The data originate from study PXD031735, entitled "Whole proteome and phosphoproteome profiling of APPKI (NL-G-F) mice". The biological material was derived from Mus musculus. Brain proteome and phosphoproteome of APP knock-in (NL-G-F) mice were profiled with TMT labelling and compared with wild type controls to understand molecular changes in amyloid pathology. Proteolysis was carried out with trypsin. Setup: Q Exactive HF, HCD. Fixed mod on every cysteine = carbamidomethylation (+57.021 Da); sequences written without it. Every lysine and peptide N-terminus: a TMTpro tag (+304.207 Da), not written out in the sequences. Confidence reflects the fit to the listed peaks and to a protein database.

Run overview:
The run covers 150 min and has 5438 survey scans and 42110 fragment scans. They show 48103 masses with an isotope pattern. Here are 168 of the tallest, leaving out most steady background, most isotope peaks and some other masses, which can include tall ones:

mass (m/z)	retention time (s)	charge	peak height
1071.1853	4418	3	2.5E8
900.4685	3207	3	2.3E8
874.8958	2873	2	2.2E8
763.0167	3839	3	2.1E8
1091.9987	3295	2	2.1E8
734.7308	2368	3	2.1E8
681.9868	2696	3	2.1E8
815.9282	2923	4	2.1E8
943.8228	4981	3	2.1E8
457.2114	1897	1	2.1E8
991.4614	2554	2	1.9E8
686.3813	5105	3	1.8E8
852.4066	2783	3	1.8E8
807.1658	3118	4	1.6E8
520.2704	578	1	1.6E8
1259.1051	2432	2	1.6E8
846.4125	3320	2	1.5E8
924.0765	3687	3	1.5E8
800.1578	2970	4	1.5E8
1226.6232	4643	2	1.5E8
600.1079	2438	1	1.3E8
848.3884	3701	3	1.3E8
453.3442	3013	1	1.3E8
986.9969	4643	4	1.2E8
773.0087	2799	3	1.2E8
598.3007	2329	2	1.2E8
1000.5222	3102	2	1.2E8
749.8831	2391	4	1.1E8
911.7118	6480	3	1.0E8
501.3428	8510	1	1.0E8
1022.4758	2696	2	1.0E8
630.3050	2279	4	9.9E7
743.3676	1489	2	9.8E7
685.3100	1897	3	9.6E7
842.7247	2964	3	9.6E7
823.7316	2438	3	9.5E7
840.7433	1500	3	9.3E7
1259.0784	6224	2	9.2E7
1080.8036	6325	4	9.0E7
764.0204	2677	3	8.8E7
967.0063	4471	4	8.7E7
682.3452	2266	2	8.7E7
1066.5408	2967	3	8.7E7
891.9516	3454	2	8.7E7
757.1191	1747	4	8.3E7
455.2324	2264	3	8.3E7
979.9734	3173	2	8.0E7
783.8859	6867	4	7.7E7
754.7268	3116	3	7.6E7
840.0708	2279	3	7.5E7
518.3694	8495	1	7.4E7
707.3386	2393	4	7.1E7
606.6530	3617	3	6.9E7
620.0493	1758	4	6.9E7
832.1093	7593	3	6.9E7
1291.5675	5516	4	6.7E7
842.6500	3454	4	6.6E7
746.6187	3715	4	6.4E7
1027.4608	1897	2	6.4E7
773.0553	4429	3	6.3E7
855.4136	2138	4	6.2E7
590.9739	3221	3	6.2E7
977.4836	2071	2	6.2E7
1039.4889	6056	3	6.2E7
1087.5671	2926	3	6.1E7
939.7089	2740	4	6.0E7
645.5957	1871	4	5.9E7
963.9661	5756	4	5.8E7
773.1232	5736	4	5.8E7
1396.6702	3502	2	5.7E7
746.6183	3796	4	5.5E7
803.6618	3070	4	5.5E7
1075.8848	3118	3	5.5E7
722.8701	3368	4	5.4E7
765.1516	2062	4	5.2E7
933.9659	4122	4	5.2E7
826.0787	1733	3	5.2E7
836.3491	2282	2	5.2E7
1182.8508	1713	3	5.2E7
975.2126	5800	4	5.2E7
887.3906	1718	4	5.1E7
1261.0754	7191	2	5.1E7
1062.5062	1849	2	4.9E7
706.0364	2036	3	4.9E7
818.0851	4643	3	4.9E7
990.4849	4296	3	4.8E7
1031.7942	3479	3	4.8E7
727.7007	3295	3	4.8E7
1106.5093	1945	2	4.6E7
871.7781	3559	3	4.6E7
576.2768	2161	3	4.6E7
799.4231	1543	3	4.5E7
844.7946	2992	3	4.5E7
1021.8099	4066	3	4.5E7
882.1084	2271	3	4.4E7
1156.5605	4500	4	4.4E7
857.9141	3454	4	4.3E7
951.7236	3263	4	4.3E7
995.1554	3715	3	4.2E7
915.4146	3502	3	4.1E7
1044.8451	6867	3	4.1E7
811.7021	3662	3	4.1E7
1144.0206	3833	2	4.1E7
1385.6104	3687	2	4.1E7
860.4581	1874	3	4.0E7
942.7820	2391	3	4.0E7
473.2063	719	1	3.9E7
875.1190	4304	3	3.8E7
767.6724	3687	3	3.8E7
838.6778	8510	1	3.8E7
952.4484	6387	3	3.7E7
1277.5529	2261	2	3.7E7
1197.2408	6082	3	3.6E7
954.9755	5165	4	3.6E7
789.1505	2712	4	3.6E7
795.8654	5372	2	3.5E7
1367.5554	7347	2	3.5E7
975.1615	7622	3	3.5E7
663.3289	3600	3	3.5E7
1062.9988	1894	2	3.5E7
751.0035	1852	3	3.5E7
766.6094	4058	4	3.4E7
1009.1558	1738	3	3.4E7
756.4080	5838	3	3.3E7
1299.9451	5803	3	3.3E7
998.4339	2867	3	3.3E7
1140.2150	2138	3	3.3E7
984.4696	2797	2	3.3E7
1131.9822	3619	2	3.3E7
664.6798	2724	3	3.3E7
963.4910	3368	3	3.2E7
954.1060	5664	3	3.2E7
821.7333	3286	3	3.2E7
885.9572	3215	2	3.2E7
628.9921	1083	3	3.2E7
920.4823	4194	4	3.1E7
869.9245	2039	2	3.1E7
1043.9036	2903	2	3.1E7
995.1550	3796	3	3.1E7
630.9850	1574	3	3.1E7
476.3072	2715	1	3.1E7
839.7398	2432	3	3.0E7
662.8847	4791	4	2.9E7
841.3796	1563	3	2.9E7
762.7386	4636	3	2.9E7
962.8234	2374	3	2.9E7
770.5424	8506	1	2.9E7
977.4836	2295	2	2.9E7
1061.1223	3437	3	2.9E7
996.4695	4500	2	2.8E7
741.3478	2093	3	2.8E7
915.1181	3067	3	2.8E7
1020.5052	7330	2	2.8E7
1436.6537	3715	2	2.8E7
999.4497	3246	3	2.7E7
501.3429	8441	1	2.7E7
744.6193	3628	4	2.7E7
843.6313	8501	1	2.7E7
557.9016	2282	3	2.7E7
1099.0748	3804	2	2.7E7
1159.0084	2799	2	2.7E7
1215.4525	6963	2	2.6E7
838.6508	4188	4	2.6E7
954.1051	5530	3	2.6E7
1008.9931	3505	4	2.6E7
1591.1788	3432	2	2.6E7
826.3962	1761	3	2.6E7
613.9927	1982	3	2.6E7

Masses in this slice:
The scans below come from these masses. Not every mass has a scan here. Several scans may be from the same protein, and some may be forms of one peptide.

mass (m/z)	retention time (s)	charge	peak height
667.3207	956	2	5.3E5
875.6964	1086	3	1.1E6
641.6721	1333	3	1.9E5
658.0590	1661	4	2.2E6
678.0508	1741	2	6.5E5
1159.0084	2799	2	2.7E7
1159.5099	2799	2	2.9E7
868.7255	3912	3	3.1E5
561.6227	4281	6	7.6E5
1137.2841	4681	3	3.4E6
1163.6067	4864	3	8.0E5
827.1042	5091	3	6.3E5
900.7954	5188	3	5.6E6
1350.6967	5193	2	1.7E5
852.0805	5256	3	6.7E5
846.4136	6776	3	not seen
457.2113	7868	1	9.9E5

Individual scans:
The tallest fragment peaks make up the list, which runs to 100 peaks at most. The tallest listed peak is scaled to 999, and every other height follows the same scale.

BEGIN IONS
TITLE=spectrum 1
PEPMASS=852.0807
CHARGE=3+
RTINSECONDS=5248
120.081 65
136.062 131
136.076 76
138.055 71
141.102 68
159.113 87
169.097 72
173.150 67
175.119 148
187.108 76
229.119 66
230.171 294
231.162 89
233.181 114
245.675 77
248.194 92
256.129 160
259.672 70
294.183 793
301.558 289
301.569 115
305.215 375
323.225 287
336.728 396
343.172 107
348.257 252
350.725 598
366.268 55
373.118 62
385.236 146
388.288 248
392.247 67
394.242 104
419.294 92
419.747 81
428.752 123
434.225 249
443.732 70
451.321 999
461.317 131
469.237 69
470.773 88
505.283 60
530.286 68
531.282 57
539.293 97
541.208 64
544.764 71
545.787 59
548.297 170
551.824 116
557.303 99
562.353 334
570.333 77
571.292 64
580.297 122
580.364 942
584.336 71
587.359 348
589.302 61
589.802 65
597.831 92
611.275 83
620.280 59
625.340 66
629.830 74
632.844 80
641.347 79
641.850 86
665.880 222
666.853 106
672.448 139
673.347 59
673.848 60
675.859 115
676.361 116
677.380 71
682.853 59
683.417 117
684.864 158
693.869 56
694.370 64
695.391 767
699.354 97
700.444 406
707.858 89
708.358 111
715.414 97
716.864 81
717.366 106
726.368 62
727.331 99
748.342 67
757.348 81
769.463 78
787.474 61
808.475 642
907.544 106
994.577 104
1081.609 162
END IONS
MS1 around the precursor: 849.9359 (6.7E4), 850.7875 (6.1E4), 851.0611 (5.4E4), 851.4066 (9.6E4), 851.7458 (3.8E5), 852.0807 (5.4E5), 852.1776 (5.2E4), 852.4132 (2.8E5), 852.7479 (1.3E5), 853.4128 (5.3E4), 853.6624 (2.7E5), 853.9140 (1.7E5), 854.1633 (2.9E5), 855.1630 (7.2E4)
Possible peptides:
- RGS(ph)ISSM(ox)S(ph)SVSSVLDEK as its M+1 isotope, outside chance
- RGS(ph)ISSM(ox)SS(ph)VSSVLDEK as its M+1 isotope, outside chance
- RGS(ph)ISS(ph)M(ox)SSVSSVLDEK as its M+1 isotope, outside chance
- RGS(ph)IS(ph)SM(ox)SSVSSVLDEK as its M+1 isotope, outside chance
Positional isomers that this scan does not fully resolve.
From: Rabenosyn-5 (Rbsn, Q80Y56)
What each peak is, taking the likeliest candidate: 159.113 int(SV-CO), 169.097 int(SV-H2O), 187.108 int(SV), 229.119 int(LD), 231.162 b1²⁺, 259.672 b2²⁺, 294.183 b3-H3PO4²⁺, 305.215 whole tag, 343.172 b3²⁺, 350.725 b4-H3PO4²⁺, 394.242 b5-H3PO4²⁺, 434.225 b5-H2O²⁺, 451.321 y1, 461.317 b1, 562.353 y2-H2O, 580.364 y2, 587.359 b3-H3PO4, 677.380 y3-H2O, 695.391 y3, 700.444 b4-H3PO4, 787.474 b5-H3PO4, 808.475 y4, 907.544 y5, 994.577 y6, 1081.609 y7

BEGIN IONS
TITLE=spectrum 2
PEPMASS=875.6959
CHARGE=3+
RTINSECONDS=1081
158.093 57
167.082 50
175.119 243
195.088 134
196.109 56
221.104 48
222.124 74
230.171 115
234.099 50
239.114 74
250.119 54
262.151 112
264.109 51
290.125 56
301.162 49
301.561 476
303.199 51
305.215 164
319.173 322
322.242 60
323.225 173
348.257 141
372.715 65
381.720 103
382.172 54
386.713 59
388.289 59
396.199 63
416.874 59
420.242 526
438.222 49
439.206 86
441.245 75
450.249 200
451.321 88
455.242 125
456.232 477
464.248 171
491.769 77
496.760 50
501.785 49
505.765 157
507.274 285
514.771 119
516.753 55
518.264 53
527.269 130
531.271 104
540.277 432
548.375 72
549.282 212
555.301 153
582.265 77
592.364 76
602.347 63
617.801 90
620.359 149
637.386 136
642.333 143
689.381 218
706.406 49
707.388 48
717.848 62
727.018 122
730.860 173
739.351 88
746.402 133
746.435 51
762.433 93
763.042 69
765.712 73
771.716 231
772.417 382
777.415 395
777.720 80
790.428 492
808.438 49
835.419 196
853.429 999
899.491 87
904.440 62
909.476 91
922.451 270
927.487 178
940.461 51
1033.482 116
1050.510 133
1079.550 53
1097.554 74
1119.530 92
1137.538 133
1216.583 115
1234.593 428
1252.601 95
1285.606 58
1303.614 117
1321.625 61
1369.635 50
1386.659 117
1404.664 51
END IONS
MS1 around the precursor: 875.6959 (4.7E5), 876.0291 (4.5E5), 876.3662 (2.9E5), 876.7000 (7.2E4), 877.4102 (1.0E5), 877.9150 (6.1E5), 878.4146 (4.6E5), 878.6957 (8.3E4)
Possible peptides:
- DSLSTHT(ph)S(ph)PSQS(ph)PNSVHGSR, uncertain
- DSLST(ph)HTS(ph)PSQS(ph)PNSVHGSR, uncertain
- DSLST(ph)HT(ph)SPSQS(ph)PNSVHGSR, outside chance
Positional isomers that this scan does not fully resolve.
From: Rabenosyn-5 (Rbsn, Q80Y56)
What each peak is, taking the likeliest candidate: 158.093 y1-NH3, 175.119 y1, 195.088 int(HG), 221.104 int(TH-H2O), 239.114 int(TH), 262.151 y2, 301.162 y3-H2O, 305.215 whole tag, 319.173 y3, 420.242 b1, 438.222 y4-H2O, 439.206 y4-NH3, 456.232 y4, 464.248 b6-H2O²⁺, 507.274 b2, 514.771 b7-H3PO4²⁺, 555.301 y5, 592.364 a3, 602.347 b3-H2O, 617.801 y12-H3PO4²⁺, 620.359 b3, 642.333 y6, 689.381 b4-H2O, 707.388 b4, 739.351 y7-NH3, 790.428 b5-H2O, 808.438 b5, 835.419 y8-H2O, 853.429 y8, 922.451 y9-H3PO4, 927.487 b6-H2O, 1050.510 y10-H3PO4, 1137.538 y11-H3PO4, 1234.593 y12-H3PO4

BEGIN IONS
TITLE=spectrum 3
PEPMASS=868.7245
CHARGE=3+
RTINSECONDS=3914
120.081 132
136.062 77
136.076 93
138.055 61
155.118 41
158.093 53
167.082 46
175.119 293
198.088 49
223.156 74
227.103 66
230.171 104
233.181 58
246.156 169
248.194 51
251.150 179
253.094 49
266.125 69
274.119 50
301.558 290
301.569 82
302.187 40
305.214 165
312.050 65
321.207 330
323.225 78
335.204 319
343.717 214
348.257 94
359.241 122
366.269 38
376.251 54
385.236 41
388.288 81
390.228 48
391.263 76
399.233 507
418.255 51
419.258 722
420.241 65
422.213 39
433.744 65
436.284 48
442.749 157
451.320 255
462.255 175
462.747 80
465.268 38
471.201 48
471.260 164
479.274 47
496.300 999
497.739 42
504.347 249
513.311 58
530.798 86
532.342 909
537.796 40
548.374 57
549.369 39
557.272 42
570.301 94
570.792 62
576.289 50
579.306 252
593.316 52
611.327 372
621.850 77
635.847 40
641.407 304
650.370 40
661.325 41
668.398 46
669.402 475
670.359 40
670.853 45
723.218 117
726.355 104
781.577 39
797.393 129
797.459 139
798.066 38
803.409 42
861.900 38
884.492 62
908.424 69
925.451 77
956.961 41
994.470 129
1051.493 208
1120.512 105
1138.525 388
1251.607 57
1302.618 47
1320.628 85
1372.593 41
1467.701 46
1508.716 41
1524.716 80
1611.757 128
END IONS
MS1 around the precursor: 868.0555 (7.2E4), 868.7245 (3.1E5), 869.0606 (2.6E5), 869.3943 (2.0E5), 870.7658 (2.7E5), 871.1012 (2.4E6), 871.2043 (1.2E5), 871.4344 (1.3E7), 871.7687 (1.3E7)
Possible peptides:
- NLHQSGFS(ph)LSGS(ph)QADDHIAR, probable
From: Dihydropyrimidinase-related protein 4 (Dpysl4, O35098)
What each peak is: 120.081 immonium F, 158.093 y1-NH3, 175.119 y1, 223.156 int(LH-CO), 246.156 y2, 251.150 int(LH), 253.094 int(DH), 266.125 int(HQ), 305.214 whole tag, 335.204 b3²⁺, 359.241 y3, 390.228 b4-H2O²⁺, 391.263 a1, 399.233 b4²⁺, 419.258 b1, 433.744 b5-H2O²⁺, 442.749 b5²⁺, 462.255 b6-H2O²⁺, 462.747 b6-NH3²⁺, 471.260 b6²⁺, 479.274 y4-NH3, 496.300 y4, 497.739 y9-H3PO4²⁺, 504.347 a2, 532.342 b2, 579.306 b8-H3PO4²⁺, 593.316 y5-H2O, 611.327 y5, 635.847 b9-H3PO4²⁺, 641.407 a3, 669.402 b3, 726.355 y6, 797.393 y7, 797.459 b4, 884.492 b5, 908.424 y8-NH3, 925.451 y8, 994.470 y9-H3PO4, 1051.493 y10-H3PO4, 1138.525 y11-H3PO4, 1251.607 y12-H3PO4

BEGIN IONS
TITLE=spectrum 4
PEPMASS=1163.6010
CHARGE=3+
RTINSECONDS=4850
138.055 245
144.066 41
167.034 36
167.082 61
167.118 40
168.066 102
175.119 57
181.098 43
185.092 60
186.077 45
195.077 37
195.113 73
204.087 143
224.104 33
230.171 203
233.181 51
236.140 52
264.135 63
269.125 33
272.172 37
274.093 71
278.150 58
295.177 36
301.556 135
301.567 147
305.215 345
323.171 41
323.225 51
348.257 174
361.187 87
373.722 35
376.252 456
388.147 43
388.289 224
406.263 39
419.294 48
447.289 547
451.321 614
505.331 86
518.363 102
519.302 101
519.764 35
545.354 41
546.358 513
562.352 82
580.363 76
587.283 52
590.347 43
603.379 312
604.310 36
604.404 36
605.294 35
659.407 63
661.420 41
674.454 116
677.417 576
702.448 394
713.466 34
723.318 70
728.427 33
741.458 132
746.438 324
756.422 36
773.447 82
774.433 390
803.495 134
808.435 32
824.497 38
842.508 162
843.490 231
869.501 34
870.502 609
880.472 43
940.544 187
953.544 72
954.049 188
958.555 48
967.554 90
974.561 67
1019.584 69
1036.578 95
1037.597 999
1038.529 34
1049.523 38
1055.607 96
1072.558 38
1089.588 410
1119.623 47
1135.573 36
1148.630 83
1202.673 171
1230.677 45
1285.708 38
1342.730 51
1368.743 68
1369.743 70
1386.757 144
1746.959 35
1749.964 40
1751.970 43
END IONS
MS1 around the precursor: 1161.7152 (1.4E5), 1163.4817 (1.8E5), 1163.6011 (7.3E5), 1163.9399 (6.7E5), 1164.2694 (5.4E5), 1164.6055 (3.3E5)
Possible peptides:
- AAVGVTGNDITT(ph)PPNKEPPPS(ph)PEK, probable
- AAVGVTGNDIT(ph)TPPNKEPPPS(ph)PEK, outside chance
Positional isomers that this scan does not fully resolve.
From: Microtubule-associated protein 4 (Map4, P27546)
What each peak is, taking the likeliest candidate: 167.118 int(PP-CO), 195.113 int(PP), 305.215 whole tag, 348.257 a1, 373.722 y4-H3PO4²⁺, 376.252 b1, 388.147 int(TGND), 419.294 a2, 447.289 b2, 451.321 y1, 518.363 a3, 519.302 y7-H3PO4²⁺, 519.764 y6²⁺, 546.358 b3, 562.352 y2-H2O, 580.363 y2, 603.379 b4, 659.407 y3-H2O, 674.454 a5, 677.417 y3, 702.448 b5, 741.458 int(PPNK), 746.438 y4-H3PO4, 773.447 int(PNKE), 803.495 b6, 842.508 b7-H2O, 843.490 y5-H3PO4, 870.502 int(PPNKE), 940.544 y6-H3PO4, 954.049 y12-H3PO4²⁺, 967.554 int(PPNKEP), 974.561 b8, 1037.597 y7-H3PO4, 1038.529 y6, 1072.558 b9-NH3, 1089.588 b9, 1135.573 y7, 1202.673 b10, 1285.708 b11-H2O, 1386.757 b12-H3PO4

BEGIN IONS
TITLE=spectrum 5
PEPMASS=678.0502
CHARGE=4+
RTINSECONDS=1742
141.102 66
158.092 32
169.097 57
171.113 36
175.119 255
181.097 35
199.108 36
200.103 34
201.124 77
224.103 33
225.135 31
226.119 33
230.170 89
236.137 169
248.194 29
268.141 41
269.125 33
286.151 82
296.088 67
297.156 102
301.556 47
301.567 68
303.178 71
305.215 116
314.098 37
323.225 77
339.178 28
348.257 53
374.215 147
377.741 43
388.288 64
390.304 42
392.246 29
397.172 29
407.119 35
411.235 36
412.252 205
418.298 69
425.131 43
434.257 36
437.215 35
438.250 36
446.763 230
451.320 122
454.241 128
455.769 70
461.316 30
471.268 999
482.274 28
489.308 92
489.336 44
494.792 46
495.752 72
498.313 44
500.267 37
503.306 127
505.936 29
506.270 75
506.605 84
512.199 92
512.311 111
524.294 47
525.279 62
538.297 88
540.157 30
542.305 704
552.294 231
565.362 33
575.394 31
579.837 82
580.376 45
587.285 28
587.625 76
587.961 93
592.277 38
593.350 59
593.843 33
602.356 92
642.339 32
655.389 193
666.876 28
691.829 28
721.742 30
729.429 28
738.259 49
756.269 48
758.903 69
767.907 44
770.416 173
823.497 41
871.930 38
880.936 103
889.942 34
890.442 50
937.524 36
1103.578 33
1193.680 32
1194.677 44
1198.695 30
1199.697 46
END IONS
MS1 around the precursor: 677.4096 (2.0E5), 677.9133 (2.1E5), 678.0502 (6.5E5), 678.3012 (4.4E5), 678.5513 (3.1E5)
Possible peptides:
- RRHS(ph)S(ph)LPTES(ph)DEDIAPAQR, uncertain
- RRHS(ph)S(ph)LPT(ph)ESDEDIAPAQR, outside chance
- RRHS(ph)SLPT(ph)ES(ph)DEDIAPAQR, outside chance
Positional isomers that this scan does not fully resolve.
From: AP-3 complex subunit delta-1 (Ap3d1, O54774)
What each peak is, taking the likeliest candidate: 141.102 int(AP-CO), 158.092 y1-NH3, 169.097 int(AP), 171.113 int(PT-CO), 175.119 y1, 181.097 int(PT-H2O), 199.108 int(PT), 200.103 int(AQ), 236.137 y4²⁺, 286.151 y2-NH3, 297.156 int(PAQ), 303.178 y2, 305.215 whole tag, 374.215 y3, 377.741 b3²⁺, 412.252 b4-H3PO4²⁺, 454.241 y4-NH3, 461.316 b1, 471.268 y4, 495.752 b5-H3PO4²⁺, 525.279 y5-NH3, 542.305 y5, 552.294 b6-H3PO4²⁺, 592.277 b6-H2O²⁺, 655.389 y6, 770.416 y7, 823.497 b4-H3PO4, 1103.578 b6-H3PO4

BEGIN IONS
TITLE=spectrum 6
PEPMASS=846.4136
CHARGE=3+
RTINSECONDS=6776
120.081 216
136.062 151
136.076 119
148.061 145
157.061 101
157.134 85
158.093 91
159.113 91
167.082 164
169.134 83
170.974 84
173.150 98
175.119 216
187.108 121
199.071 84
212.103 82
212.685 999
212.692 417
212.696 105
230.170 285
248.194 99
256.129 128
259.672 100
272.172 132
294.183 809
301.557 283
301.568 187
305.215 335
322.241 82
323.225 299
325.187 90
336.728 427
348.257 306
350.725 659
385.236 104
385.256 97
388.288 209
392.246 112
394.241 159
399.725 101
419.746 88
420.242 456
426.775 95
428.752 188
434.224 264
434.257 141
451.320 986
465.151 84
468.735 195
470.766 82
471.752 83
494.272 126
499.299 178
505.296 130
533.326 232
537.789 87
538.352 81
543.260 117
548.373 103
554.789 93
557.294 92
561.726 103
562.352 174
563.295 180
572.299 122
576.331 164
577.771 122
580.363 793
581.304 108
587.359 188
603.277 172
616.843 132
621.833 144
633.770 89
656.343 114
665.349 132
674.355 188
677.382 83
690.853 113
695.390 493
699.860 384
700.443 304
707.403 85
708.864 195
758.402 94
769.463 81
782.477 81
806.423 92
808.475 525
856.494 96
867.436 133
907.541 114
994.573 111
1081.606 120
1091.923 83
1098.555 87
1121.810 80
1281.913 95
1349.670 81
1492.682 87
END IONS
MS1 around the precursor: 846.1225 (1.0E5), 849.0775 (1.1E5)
Possible peptides:
- RGS(ph)IS(ph)SMSSVSSVLDEK, favoured
- RGS(ph)ISS(ph)MSSVSSVLDEK, outside chance
Positional isomers that this scan does not fully resolve.
From: Rabenosyn-5 (Rbsn, Q80Y56)
What each peak is, taking the likeliest candidate: 259.672 b2²⁺, 294.183 b3-H3PO4²⁺, 305.215 whole tag, 350.725 b4-H3PO4²⁺, 434.224 b5-H3PO4²⁺, 451.320 y1, 543.260 b7-H3PO4²⁺, 562.352 y2-H2O, 580.363 y2, 587.359 b3-H3PO4, 677.382 y3-H2O, 695.390 y3, 700.443 b4-H3PO4, 808.475 y4, 867.436 b5-H3PO4, 907.541 y5, 994.573 y6, 1081.606 y7

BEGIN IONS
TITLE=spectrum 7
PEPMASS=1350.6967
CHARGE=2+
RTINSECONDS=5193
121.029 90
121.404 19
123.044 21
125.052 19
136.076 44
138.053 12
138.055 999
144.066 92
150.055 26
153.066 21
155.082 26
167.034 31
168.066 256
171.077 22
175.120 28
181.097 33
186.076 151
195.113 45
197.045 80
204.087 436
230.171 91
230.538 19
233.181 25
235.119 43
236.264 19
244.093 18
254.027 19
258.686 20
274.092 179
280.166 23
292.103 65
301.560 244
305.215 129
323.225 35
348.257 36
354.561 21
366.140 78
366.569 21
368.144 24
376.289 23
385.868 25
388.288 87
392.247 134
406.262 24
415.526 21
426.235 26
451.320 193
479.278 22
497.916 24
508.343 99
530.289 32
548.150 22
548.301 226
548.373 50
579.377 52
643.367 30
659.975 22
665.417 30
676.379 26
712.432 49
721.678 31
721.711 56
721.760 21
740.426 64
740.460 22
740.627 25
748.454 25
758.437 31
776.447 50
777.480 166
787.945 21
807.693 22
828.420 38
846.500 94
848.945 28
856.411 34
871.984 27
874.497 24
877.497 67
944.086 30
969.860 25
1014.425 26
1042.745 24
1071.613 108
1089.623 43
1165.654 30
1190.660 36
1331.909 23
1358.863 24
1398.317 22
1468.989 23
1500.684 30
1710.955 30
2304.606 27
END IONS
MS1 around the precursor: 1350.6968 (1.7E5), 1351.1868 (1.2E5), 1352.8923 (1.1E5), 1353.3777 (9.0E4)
Possible peptides:
- SSS(ph)PLPTVQLHPQS(ph)PTAGK, favoured
- SSSPLPT(ph)VQLHPQS(ph)PTAGK, outside chance
- SSS(ph)PLPT(ph)VQLHPQSPTAGK, outside chance
Positional isomers that this scan does not fully resolve.
From: Protocadherin 7 (Pcdh7, A0A0A6YY83)
What each peak is, taking the likeliest candidate: 305.215 whole tag, 392.247 b1, 451.320 y1, 479.278 b2, 508.343 y2, 548.301 b3-H3PO4, 579.377 y3, 758.437 b5-H3PO4, 777.480 y5, 828.420 a5, 846.500 y6-H3PO4, 856.411 b5, 1071.613 y8-H3PO4

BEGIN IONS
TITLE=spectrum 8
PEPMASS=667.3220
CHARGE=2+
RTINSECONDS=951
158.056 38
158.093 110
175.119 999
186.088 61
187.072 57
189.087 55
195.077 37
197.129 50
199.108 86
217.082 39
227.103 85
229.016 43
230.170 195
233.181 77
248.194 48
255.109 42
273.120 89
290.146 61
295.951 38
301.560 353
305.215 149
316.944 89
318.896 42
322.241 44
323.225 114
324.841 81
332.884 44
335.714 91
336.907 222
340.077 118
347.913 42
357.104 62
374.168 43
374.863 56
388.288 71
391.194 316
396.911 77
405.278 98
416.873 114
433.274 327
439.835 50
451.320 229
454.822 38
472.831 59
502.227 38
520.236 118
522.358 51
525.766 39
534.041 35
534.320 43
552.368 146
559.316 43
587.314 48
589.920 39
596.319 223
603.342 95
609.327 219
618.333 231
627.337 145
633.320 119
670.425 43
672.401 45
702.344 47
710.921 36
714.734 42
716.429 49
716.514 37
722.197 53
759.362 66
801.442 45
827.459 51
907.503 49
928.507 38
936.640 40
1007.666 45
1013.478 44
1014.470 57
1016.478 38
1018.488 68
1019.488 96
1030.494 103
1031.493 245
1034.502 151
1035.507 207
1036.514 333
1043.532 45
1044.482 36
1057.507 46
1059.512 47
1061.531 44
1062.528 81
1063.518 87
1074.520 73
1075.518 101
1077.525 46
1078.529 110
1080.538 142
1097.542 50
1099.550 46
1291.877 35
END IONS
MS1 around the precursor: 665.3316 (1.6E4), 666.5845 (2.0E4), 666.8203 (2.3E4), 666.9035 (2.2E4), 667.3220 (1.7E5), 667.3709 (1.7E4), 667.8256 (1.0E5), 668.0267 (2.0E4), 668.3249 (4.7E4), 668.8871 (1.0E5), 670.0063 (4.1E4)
Possible peptides:
- QTS(ph)IETDR, secure
From: Rab5 GDP/GTP exchange factor (Rabgef1, Q9JM13)
What each peak is: 158.093 y1-NH3, 175.119 y1, 273.120 y2-NH3, 290.146 y2, 305.215 whole tag, 374.168 y3-NH3, 391.194 y3, 405.278 a1, 433.274 b1, 502.227 y4-H2O, 520.236 y4, 534.320 b2, 603.342 b3-H3PO4, 618.333 parent-H3PO4²⁺, 633.320 y5, 702.344 y6-H3PO4, 716.429 b4-H3PO4

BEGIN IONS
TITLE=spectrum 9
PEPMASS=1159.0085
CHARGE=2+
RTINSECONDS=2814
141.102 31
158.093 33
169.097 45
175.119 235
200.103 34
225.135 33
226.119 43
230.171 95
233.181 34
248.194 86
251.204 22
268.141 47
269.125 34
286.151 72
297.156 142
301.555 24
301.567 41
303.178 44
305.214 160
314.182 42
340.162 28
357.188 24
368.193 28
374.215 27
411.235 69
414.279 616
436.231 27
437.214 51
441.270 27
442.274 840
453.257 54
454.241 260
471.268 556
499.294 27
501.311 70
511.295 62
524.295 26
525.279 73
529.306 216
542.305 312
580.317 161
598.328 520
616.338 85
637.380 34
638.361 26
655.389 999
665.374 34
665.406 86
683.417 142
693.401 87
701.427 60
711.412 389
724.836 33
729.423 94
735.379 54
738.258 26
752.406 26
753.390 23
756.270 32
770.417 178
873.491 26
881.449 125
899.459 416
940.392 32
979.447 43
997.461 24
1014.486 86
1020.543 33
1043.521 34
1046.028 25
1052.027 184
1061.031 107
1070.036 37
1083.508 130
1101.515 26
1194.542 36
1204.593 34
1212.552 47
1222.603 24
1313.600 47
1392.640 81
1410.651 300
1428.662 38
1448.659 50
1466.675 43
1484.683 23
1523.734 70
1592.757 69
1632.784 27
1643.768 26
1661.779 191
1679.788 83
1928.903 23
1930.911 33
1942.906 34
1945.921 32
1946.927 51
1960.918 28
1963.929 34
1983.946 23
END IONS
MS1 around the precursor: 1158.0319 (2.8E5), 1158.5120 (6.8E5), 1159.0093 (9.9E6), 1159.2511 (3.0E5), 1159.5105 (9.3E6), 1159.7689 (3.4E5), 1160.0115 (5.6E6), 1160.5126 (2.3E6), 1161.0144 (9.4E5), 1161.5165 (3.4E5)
Possible peptides:
- HSS(ph)LPTES(ph)DEDIAPAQR, favoured
- HSS(ph)LPT(ph)ESDEDIAPAQR, outside chance
Positional isomers that this scan does not fully resolve.
From: AP-3 complex subunit delta-1 (Ap3d1, O54774)
What each peak is, taking the likeliest candidate: 141.102 int(AP-CO), 158.093 y1-NH3, 169.097 int(AP), 175.119 y1, 200.103 int(AQ), 286.151 y2-NH3, 297.156 int(PAQ), 303.178 y2, 305.214 whole tag, 357.188 y3-NH3, 368.193 int(APAQ), 374.215 y3, 414.279 a1, 442.274 b1, 453.257 y4-H2O, 454.241 y4-NH3, 471.268 y4, 501.311 a2, 511.295 b2-H2O, 525.279 y5-NH3, 529.306 b2, 542.305 y5, 598.328 b3-H3PO4, 638.361 y6-NH3, 655.389 y6, 711.412 b4-H3PO4, 752.406 y7-H2O, 753.390 y7-NH3, 770.417 y7, 881.449 y8-H2O, 899.459 y8, 997.461 y9-NH3, 1014.486 y9, 1083.508 y10-H3PO4, 1212.552 y11-H3PO4, 1313.600 y12-H3PO4, 1410.651 y13-H3PO4, 1523.734 y14-H3PO4

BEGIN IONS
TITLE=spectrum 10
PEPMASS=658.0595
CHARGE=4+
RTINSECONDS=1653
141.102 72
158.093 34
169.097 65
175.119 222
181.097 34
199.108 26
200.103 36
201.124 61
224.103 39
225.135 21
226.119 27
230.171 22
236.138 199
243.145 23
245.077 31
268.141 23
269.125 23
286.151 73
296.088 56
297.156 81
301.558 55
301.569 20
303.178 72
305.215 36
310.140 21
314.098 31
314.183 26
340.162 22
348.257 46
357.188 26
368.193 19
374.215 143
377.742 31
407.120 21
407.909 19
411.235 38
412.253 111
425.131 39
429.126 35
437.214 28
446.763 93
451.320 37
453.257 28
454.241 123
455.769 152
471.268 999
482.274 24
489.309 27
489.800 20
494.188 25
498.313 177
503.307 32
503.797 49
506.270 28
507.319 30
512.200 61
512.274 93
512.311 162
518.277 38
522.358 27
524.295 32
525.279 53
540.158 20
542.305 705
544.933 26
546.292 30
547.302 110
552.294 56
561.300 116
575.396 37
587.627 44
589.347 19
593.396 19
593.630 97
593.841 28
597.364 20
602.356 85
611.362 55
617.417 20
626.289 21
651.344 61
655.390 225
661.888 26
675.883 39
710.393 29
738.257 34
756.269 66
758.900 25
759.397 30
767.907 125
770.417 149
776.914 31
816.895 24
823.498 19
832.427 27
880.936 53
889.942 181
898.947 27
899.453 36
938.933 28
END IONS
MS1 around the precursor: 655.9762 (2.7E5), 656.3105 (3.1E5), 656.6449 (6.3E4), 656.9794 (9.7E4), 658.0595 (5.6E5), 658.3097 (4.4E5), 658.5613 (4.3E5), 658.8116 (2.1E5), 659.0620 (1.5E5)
Possible peptides:
- RRHS(ph)SLPTES(ph)DEDIAPAQR, favoured
- RRHS(ph)SLPT(ph)ESDEDIAPAQR, outside chance
Positional isomers that this scan does not fully resolve.
From: AP-3 complex subunit delta-1 (Ap3d1, O54774)
What each peak is, taking the likeliest candidate: 141.102 int(AP-CO), 158.093 y1-NH3, 169.097 int(AP), 175.119 y1, 181.097 int(PT-H2O), 199.108 int(PT), 200.103 int(AQ), 201.124 int(SL), 236.138 y4²⁺, 245.077 int(DE), 286.151 y2-NH3, 297.156 int(PAQ), 303.178 y2, 305.215 whole tag, 357.188 y3-NH3, 368.193 int(APAQ), 374.215 y3, 377.742 b3²⁺, 412.253 b4-H3PO4²⁺, 453.257 y4-H2O, 454.241 y4-NH3, 455.769 b5-H3PO4²⁺, 471.268 y4, 512.311 b6-H3PO4²⁺, 525.279 y5-NH3, 542.305 y5, 552.294 b6-H2O²⁺, 561.300 b6²⁺, 611.362 b8-H3PO4²⁺, 617.417 b2, 651.344 b8-H2O²⁺, 655.390 y6, 675.883 b9-H3PO4²⁺, 770.417 y7, 816.895 b11-H3PO4²⁺, 823.498 b4-H3PO4, 899.453 y8, 938.933 b13-H3PO4²⁺

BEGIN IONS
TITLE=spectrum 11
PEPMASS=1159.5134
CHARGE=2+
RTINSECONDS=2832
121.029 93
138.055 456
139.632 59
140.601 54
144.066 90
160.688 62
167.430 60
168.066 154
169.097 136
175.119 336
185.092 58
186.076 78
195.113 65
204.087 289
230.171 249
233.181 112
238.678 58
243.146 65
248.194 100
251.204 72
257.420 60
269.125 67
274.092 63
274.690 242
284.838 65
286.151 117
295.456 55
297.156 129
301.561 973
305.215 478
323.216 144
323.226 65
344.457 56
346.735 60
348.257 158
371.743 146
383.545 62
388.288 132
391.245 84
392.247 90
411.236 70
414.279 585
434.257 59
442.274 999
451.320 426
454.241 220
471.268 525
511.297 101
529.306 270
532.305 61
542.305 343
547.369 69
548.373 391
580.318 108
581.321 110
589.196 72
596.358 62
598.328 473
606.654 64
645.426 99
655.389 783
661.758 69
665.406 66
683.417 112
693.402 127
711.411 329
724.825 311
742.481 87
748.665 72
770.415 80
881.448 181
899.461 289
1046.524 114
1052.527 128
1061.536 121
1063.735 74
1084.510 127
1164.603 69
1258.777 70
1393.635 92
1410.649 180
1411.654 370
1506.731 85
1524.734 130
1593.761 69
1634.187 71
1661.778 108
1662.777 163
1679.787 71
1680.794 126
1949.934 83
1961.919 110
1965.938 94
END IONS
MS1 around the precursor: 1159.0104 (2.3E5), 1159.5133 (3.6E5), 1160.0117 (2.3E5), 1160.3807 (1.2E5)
Possible peptides:
- HSS(ph)LPTES(ph)DEDIAPAQR as its M+1 isotope, uncertain
- HSS(ph)LPT(ph)ESDEDIAPAQR as its M+1 isotope, uncertain
Positional isomers that this scan does not fully resolve.
From: AP-3 complex subunit delta-1 (Ap3d1, O54774)
What each peak is, taking the likeliest candidate: 175.119 y1, 286.151 y2-NH3, 297.156 int(PAQ), 305.215 whole tag, 414.279 a1, 442.274 b1, 454.241 y4-NH3, 471.268 y4, 511.297 b2-H2O, 529.306 b2, 542.305 y5, 598.328 b3-H3PO4, 655.389 y6, 711.411 b4-H3PO4, 770.415 y7, 881.448 y8-H2O, 899.461 y8, 1410.649 y13-H3PO4, 1411.654 y13-H3PO4 isotope

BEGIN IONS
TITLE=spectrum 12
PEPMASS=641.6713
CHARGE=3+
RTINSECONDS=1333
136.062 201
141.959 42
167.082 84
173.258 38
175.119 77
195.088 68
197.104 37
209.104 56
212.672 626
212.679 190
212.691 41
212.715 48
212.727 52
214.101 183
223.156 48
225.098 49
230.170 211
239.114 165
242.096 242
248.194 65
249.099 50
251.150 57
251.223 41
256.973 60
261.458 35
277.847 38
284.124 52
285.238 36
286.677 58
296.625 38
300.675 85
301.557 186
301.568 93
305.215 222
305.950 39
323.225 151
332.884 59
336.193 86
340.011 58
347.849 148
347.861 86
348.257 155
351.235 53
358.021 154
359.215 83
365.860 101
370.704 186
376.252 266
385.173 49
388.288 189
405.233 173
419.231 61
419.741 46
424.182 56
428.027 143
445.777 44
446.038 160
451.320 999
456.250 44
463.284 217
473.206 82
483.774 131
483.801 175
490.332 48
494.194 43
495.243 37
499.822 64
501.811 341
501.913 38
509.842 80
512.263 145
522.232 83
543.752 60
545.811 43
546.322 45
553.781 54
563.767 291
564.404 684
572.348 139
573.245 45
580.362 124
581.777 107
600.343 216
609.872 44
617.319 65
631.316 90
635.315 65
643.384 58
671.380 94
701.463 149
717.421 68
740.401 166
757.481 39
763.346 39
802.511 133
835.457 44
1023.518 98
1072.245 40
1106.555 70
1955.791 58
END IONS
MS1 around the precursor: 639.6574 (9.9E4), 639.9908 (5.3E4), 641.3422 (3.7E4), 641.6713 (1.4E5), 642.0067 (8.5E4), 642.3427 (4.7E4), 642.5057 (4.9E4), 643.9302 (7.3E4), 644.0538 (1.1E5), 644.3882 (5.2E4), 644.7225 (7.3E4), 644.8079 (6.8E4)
Possible peptides:
- ASHAS(ph)PADTHLK, secure
From: Homer protein homolog 2 (Homer2, Q9QWW1)
What each peak is: 284.124 int(PAD), 300.675 b3²⁺, 305.215 whole tag, 336.193 b4²⁺, 348.257 a1, 351.235 y3²⁺, 370.704 b5-H3PO4²⁺, 376.252 b1, 385.173 int(PADT), 419.231 b6-H3PO4²⁺, 451.320 y1, 463.284 b2, 512.263 b8-H3PO4²⁺, 522.232 int(PADTH), 564.404 y2, 572.348 a3, 600.343 b3, 631.316 b10-H3PO4²⁺, 635.315 int(PADTHL), 643.384 a4, 671.380 b4, 701.463 y3, 740.401 b5-H3PO4, 802.511 y4, 1023.518 b8-H3PO4

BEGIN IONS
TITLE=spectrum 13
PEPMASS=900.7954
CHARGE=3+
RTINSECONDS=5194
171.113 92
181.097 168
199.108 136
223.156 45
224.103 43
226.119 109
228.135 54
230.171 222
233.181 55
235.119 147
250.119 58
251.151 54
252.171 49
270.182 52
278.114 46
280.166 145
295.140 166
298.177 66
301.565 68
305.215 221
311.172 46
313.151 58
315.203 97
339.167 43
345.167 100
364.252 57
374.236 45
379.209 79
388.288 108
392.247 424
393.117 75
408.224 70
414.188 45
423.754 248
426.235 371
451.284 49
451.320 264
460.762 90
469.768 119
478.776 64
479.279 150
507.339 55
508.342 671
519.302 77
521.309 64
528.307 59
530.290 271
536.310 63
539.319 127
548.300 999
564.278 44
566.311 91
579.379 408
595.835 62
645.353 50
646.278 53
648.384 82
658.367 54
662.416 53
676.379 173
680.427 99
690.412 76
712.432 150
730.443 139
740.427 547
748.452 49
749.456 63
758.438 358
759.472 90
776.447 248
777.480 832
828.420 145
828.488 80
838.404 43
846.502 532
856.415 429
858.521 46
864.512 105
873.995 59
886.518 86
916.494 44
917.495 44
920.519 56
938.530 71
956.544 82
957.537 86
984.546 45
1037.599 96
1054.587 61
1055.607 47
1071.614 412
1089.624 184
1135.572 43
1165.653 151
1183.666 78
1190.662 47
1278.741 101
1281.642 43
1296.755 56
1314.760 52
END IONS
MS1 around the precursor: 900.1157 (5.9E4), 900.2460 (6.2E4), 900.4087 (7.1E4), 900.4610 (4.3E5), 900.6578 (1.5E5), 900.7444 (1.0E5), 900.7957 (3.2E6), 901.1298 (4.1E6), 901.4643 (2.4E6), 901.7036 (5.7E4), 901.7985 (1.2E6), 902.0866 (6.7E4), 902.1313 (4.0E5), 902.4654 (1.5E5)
Possible peptides:
- SSS(ph)PLPTVQLHPQS(ph)PTAGK, secure
From: Protocadherin 7 (Pcdh7, A0A0A6YY83)
What each peak is: 171.113 int(PT-CO), 181.097 int(PT-H2O), 199.108 int(PT), 223.156 int(LH-CO), 226.119 int(PQ), 228.135 int(VQ), 235.119 int(HP), 251.151 int(LH), 280.166 int(PTV-H2O), 298.177 int(PTV), 305.215 whole tag, 364.252 a1, 379.209 int(QLH), 392.247 b1, 393.117 int(PQS(ph)), 423.754 y6-H3PO4²⁺, 426.235 int(PTVQ), 451.284 a2, 451.320 y1, 479.279 b2, 508.342 y2, 536.310 y8-H3PO4²⁺, 539.319 int(PTVQL), 548.300 b3-H3PO4, 579.379 y3, 645.353 b4-H3PO4, 646.278 b3, 662.416 y4-H2O, 676.379 int(PTVQLH), 680.427 y4, 758.438 b5-H3PO4, 759.472 y5-H2O, 777.480 y5, 828.420 a5, 838.404 b5-H2O, 846.502 y6-H3PO4, 856.415 b5, 873.995 y14-H3PO4²⁺, 956.544 b7-H3PO4, 1055.607 b8-H3PO4, 1071.614 y8-H3PO4, 1135.572 b8-H2O, 1183.666 b9-H3PO4, 1281.642 b9, 1296.755 b10-H3PO4

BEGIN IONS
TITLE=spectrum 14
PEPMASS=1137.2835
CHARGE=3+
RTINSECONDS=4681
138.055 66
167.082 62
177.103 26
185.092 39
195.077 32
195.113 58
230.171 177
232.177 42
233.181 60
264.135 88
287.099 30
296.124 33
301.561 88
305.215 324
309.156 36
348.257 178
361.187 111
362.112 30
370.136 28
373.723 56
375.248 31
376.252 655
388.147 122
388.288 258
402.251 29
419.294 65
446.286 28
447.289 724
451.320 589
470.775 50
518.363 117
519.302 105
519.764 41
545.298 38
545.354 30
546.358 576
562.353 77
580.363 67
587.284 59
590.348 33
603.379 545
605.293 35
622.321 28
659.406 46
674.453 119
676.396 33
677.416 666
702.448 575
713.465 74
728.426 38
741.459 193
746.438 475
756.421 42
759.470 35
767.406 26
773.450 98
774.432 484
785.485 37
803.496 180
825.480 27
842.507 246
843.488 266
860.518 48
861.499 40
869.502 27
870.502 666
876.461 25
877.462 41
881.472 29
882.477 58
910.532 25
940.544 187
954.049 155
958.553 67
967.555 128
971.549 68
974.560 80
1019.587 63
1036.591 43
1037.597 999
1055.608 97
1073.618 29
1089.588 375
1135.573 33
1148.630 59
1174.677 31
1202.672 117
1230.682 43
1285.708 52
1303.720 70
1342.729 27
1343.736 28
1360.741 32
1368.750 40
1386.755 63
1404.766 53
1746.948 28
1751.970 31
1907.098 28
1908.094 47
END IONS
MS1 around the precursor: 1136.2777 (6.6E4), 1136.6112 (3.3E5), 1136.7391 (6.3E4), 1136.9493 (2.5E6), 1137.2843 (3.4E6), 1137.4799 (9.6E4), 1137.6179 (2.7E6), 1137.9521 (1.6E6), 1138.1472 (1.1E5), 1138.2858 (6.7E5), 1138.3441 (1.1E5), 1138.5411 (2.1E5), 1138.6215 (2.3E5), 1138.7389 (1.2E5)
Possible peptides:
- AAVGVTGNDITTPPNKEPPPS(ph)PEK as its M+1 isotope, secure
From: Microtubule-associated protein 4 (Map4, P27546)
What each peak is: 195.113 int(PP), 287.099 int(GND), 305.215 whole tag, 309.156 int(PPN), 348.257 a1, 362.112 int(PPS(ph)), 373.723 y4-H3PO4²⁺, 376.252 b1, 388.147 int(TGND), 419.294 a2, 447.289 b2, 451.320 y1, 470.775 y6-H3PO4²⁺, 518.363 a3, 519.302 y7-H3PO4²⁺, 519.764 y6²⁺, 546.358 b3, 562.353 y2-H2O, 580.363 y2, 603.379 b4, 659.406 y3-H2O, 674.453 a5, 676.396 int(NKE), 677.416 y3, 702.448 b5, 741.459 int(PPNK), 746.438 y4-H3PO4, 773.450 int(PNKE), 785.485 b6-H2O, 803.496 b6, 842.507 b7-H2O, 843.488 y5-H3PO4, 860.518 b7, 870.502 int(PPNKE), 940.544 y6-H3PO4, 954.049 y12-H3PO4²⁺, 967.555 int(PPNKEP), 974.560 b8, 1037.597 y7-H3PO4, 1089.588 b9, 1135.573 y7, 1174.677 a10, 1202.672 b10, 1285.708 b11-H2O, 1303.720 b11, 1386.755 b12-H2O, 1404.766 b12, 1907.098 y12-H3PO4, 1908.094 y12-H3PO4 isotope

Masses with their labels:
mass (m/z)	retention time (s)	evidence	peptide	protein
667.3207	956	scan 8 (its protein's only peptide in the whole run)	QTS(ph)IETDR	Rabgef1 (rests on one peptide)
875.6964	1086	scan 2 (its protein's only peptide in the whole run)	DSLSTHT(ph)S(ph)PSQS(ph)PNSVHGSR (site uncertain)	Rbsn (rests on one peptide)
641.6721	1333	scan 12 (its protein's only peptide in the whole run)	ASHAS(ph)PADTHLK	Homer2 (rests on one peptide)
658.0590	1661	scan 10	RRHS(ph)SLPTES(ph)DEDIAPAQR (site uncertain)	Ap3d1
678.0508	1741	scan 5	RRHS(ph)S(ph)LPTES(ph)DEDIAPAQR (site uncertain)	Ap3d1
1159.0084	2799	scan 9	HSS(ph)LPTES(ph)DEDIAPAQR (site uncertain)	Ap3d1
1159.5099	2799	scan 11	HSS(ph)LPTES(ph)DEDIAPAQR as its M+1 isotope (site uncertain)	Ap3d1
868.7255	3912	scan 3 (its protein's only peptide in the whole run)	NLHQSGFS(ph)LSGS(ph)QADDHIAR	Dpysl4 (rests on one peptide)
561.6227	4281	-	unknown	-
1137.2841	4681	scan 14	AAVGVTGNDITTPPNKEPPPS(ph)PEK as its M+1 isotope	Map4
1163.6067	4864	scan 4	AAVGVTGNDITT(ph)PPNKEPPPS(ph)PEK (site uncertain)	Map4
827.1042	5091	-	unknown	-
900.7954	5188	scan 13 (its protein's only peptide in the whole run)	SSS(ph)PLPTVQLHPQS(ph)PTAGK	Pcdh7 (rests on one peptide)
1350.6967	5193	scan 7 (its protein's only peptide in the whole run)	SSS(ph)PLPTVQLHPQS(ph)PTAGK (site uncertain)	Pcdh7 (rests on one peptide)
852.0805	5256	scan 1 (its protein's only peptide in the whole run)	RGS(ph)ISSM(ox)S(ph)SVSSVLDEK as its M+1 isotope (site uncertain)	Rbsn (rests on one peptide)
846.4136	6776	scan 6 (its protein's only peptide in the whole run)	RGS(ph)IS(ph)SMSSVSSVLDEK (site uncertain)	Rbsn (rests on one peptide)
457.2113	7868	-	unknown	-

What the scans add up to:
- Scans 1, 2 and 6: 2 peptides of Rabenosyn-5 (Rbsn, Q80Y56). These scans cover residues 207-243 of its 783 residues.
- Scans 5, 9, 10 and 11: 2 peptides of AP-3 complex subunit delta-1 (Ap3d1, O54774). These scans cover residues 751-769 of its 1199 residues.